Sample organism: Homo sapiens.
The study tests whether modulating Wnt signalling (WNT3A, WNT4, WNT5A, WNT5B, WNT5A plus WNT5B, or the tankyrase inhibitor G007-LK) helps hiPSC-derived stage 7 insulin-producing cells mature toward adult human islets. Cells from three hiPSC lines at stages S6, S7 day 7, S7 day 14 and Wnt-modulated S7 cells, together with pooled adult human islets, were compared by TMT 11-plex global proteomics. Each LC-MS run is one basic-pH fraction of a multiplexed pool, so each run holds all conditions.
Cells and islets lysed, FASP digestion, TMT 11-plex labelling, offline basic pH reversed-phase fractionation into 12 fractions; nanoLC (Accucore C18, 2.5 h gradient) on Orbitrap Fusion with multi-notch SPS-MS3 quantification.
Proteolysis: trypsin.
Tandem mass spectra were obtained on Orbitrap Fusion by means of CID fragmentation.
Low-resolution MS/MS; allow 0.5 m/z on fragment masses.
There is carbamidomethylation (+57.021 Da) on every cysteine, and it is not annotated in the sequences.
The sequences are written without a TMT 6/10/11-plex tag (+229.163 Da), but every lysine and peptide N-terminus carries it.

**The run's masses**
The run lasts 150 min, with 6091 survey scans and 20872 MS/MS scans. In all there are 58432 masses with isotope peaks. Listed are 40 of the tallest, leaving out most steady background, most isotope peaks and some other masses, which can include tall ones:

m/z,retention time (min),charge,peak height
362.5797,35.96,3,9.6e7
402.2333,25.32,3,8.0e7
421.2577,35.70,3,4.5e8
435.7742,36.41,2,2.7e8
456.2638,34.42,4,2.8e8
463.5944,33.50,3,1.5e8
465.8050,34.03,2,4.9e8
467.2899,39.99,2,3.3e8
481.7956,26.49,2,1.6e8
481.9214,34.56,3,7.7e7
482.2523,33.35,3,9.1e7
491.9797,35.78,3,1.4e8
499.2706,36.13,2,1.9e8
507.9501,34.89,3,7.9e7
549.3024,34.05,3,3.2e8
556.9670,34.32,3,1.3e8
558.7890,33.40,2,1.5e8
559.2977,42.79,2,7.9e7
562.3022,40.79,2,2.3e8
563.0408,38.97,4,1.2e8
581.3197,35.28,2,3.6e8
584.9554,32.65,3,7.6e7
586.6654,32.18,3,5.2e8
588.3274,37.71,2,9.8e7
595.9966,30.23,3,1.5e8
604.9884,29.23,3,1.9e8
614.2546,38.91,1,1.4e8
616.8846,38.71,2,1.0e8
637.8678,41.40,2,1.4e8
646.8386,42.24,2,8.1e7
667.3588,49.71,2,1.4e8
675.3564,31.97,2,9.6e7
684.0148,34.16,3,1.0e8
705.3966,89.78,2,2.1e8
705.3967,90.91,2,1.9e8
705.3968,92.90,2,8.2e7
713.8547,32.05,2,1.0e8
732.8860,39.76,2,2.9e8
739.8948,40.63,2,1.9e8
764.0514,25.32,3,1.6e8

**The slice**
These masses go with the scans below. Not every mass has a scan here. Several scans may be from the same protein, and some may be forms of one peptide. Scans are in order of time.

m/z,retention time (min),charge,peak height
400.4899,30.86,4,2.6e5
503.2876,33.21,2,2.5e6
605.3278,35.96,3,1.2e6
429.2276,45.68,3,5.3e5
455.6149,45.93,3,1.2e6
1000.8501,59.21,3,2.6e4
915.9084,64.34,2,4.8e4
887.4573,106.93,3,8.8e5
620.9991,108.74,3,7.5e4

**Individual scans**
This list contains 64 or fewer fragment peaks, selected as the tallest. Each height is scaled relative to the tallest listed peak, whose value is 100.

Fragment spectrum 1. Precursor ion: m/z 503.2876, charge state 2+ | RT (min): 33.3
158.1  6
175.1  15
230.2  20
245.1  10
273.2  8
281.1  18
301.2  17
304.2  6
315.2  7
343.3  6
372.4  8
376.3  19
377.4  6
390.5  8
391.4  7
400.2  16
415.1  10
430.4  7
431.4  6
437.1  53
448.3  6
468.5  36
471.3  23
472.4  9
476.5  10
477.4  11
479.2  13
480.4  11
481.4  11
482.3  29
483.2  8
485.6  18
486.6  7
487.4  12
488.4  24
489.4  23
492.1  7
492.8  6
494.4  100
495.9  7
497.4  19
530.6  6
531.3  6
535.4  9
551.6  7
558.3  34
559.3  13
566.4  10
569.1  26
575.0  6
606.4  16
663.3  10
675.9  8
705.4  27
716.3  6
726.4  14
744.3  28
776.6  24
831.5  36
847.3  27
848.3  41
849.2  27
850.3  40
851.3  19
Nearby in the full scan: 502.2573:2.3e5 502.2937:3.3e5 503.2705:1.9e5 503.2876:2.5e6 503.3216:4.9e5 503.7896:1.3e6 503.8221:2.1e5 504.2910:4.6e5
First choice: AVASWSR - 99%
Fragment ions: y1-NH3 158.1, y1 175.1, y2-NH3 245.1, a1 273.2, b1 301.2, a2 372.4, b2 400.2, y3 448.3, b3 471.3, b3+i 472.4, prec-H2O(2+) 494.4, y4 535.4, b4 558.3, b4+i 559.3, y5 606.4, y6 705.4, b5-H2O 726.4, b5 744.3, b6 831.5

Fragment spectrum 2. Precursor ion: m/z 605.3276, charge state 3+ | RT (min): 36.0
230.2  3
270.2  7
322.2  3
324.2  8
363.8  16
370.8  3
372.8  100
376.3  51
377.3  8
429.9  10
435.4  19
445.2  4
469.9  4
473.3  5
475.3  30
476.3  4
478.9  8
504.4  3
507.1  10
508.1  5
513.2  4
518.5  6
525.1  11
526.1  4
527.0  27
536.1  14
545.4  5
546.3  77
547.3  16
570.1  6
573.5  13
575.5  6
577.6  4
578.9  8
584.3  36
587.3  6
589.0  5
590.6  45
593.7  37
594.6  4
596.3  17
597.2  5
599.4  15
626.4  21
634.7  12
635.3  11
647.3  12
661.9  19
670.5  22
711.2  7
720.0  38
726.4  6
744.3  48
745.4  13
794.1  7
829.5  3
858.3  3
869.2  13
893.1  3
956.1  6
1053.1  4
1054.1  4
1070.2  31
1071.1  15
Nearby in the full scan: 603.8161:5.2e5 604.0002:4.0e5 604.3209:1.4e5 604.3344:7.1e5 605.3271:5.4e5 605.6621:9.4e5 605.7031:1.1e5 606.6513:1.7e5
First choice: TSGAPPESNPGDVK - 99%
Fragment ions: y4(2+) 324.2, y5(2+) 372.8, y1 376.3, y1+i 377.3, y6(2+) 429.9, b7(2+) 435.4, y7(2+) 473.3, y2 475.3, y2+i 476.3, b8(2+) 478.9, b9-H2O(2+) 527.0, b9(2+) 536.1, b4 546.3, b4+i 547.3, b10(2+) 584.3, y3 590.6, prec-H2O(3+) 599.4, y10(2+) 634.7, y4 647.3, y11(2+) or b12(2+) 670.5, b13(2+) 720.0, y5-H2O 726.4, y5 744.3, y5+i 745.4, b7 869.2

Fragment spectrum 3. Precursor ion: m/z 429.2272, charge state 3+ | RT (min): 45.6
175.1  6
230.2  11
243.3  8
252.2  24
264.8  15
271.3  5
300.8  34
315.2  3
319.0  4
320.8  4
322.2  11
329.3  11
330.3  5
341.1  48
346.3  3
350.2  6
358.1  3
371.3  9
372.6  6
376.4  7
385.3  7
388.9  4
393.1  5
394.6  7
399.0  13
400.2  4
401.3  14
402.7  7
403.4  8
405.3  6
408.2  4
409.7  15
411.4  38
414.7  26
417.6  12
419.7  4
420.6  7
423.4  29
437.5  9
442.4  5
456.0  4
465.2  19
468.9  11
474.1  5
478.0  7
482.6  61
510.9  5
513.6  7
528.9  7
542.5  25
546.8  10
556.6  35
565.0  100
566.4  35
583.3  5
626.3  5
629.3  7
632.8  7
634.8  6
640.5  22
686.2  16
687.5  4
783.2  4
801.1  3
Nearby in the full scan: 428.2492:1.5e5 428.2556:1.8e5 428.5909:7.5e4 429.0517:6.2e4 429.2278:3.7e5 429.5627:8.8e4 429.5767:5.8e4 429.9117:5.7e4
First choice: VRDGFCFR - 99%
Fragment ions: y1 175.1, b2(2+) 243.3, b3(2+) 300.8, y4(2+) 315.2, y2 322.2, b1 or b4(2+) 329.3, y6(2+) 401.3, prec-H2O(3+) 423.4, y3-NH3 465.2, b6(2+) or y3 482.6, b7(2+) 556.6, y4 629.3, y5 686.2

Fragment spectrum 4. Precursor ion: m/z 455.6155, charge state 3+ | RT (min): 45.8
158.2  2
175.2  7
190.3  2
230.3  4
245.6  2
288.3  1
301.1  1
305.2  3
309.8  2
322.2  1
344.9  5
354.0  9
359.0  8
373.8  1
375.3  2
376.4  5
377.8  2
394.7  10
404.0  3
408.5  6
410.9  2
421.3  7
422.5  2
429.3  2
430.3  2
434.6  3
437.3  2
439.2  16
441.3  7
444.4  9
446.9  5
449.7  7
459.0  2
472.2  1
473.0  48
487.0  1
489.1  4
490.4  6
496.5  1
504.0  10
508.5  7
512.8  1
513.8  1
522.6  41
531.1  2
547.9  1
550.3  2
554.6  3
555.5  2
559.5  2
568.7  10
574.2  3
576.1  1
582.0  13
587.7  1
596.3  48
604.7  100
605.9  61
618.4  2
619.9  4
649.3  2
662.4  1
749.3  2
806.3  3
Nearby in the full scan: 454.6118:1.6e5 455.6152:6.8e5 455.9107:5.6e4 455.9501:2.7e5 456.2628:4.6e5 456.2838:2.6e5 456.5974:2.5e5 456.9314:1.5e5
First choice: EKVEVFR - 99%
Fragment ions: y1-NH3 158.2, y1 175.2, y2-NH3 305.2, b2(2+) 359.0, b3(2+) 408.5, y3 421.3, y3+i 422.5, b4(2+) 473.0, y6(2+) 504.0, b5(2+) 522.6, b6(2+) 596.3, y5 649.3

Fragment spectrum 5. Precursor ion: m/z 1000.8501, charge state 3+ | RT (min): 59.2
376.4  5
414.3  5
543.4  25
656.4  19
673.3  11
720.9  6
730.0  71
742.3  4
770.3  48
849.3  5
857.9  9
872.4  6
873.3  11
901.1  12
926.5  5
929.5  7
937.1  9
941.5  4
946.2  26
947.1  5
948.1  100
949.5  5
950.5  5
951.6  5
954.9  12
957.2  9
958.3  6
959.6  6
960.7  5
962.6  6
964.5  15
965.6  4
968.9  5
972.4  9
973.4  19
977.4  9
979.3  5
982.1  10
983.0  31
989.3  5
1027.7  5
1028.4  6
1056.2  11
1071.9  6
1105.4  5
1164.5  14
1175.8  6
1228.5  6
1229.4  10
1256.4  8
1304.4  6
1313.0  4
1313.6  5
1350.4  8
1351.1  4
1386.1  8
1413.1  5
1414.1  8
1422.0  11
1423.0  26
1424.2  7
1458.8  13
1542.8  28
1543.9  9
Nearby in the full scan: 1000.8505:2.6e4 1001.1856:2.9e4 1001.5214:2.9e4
First choice: ASGVEGQVVAEGNDGGGGAGRPSLGSEK - 99%
Fragment ions: b5 or y12(2+) 673.3, y14(2+) or b6 730.0, y6 849.3, y17(2+) 873.3, y18(2+) 937.1, y7 946.2, y7+i 947.1, b8 957.2, b8+i 958.3, y19-NH3(2+) or y19-H2O(2+) 964.5, y19(2+) 973.4, b21(2+) 1027.7, b9 1056.2, y21(2+) 1071.9, y23(2+) 1164.5, y24(2+) 1229.4, b11 1256.4, b27(2+) 1313.0, y27(2+) 1350.4

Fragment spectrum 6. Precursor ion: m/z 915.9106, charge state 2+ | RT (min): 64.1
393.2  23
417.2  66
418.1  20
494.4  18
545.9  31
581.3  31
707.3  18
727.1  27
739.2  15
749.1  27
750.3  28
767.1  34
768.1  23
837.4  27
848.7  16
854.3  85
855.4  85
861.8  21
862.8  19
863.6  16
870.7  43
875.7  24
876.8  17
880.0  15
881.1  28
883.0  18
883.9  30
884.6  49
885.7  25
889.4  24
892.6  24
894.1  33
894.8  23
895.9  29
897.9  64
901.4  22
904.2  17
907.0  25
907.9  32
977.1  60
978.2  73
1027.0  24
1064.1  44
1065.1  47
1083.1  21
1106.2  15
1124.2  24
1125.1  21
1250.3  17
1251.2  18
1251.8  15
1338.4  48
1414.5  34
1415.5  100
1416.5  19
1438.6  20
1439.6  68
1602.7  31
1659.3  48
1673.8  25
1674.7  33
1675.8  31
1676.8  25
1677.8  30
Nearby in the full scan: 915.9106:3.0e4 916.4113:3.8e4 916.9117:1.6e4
First choice: YTSWSPMGCDANGR - 99%
Fragment ions: b1 393.2, y4 417.2, y4+i 418.1, b3 581.3, a4 739.2, y7 749.1, b4 767.1, b5 854.3, y8 880.0, prec-H2O(2+) 907.0, y9 977.1, y10 1064.1, y11 1250.3, b10 1414.5, y13 1438.6

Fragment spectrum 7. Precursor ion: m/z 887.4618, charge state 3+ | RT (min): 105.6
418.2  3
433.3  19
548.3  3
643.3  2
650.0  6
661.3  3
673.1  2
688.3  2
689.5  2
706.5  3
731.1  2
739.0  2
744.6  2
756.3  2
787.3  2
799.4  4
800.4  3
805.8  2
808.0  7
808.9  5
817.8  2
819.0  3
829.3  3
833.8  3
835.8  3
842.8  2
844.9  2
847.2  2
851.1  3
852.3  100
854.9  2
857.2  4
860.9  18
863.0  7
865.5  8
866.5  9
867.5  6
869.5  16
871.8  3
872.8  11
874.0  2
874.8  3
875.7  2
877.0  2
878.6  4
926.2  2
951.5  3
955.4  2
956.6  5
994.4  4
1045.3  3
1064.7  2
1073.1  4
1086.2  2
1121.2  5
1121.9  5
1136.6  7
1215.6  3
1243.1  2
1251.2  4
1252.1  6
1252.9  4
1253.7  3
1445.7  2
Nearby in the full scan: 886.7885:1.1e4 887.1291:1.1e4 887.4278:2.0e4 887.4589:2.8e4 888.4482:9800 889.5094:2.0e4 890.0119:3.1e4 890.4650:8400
First choice: not identified

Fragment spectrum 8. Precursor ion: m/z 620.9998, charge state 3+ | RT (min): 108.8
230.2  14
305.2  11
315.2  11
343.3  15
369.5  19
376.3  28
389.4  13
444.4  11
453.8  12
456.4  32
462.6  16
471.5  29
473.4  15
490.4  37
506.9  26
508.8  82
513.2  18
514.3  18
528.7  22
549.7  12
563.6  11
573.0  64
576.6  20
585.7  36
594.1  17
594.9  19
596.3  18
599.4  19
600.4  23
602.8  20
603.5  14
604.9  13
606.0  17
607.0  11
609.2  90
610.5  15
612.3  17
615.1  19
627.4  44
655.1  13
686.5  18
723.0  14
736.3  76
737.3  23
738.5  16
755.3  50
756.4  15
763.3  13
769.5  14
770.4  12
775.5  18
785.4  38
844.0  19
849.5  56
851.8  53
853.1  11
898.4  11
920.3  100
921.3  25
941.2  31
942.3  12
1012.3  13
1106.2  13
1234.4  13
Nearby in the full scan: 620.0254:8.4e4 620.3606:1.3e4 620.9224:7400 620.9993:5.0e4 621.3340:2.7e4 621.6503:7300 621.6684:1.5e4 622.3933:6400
First choice: VDEYLAWQHTTLR - 99%
Fragment ions: y3 389.4, b2 444.4, y7(2+) 471.5, y4 490.4, y8(2+) 506.9, y9(2+) 563.6, b3 573.0, prec-H2O(3+) 615.1, y5 627.4, b9(2+) 686.5, b4 736.3, b4+i 737.3, y6 755.3, y6+i 756.4, b12(2+) 844.0, b5 849.5, b6 920.3, b6+i 921.3, y7 941.2, y7+i 942.3, y8 1012.3, b8 1234.4

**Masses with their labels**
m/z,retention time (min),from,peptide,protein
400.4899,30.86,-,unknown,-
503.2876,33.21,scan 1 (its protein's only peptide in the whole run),AVASWSR,EDNRA (or a close relative) (rests on one peptide)
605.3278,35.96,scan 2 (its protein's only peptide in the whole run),TSGAPPESNPGDVK,NFASC (rests on one peptide)
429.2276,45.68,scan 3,VRDGFCFR,DHX29
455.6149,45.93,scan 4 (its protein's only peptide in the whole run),EKVEVFR,IFT27 (rests on one peptide)
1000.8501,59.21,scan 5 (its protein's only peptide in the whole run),ASGVEGQVVAEGNDGGGGAGRPSLGSEK,CCDC80 (rests on one peptide)
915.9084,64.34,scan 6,YTSWSPMGCDANGR,GTF3C4
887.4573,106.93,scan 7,unknown,-
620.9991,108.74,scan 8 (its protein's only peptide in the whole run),VDEYLAWQHTTLR,GSTT1 (rests on one peptide)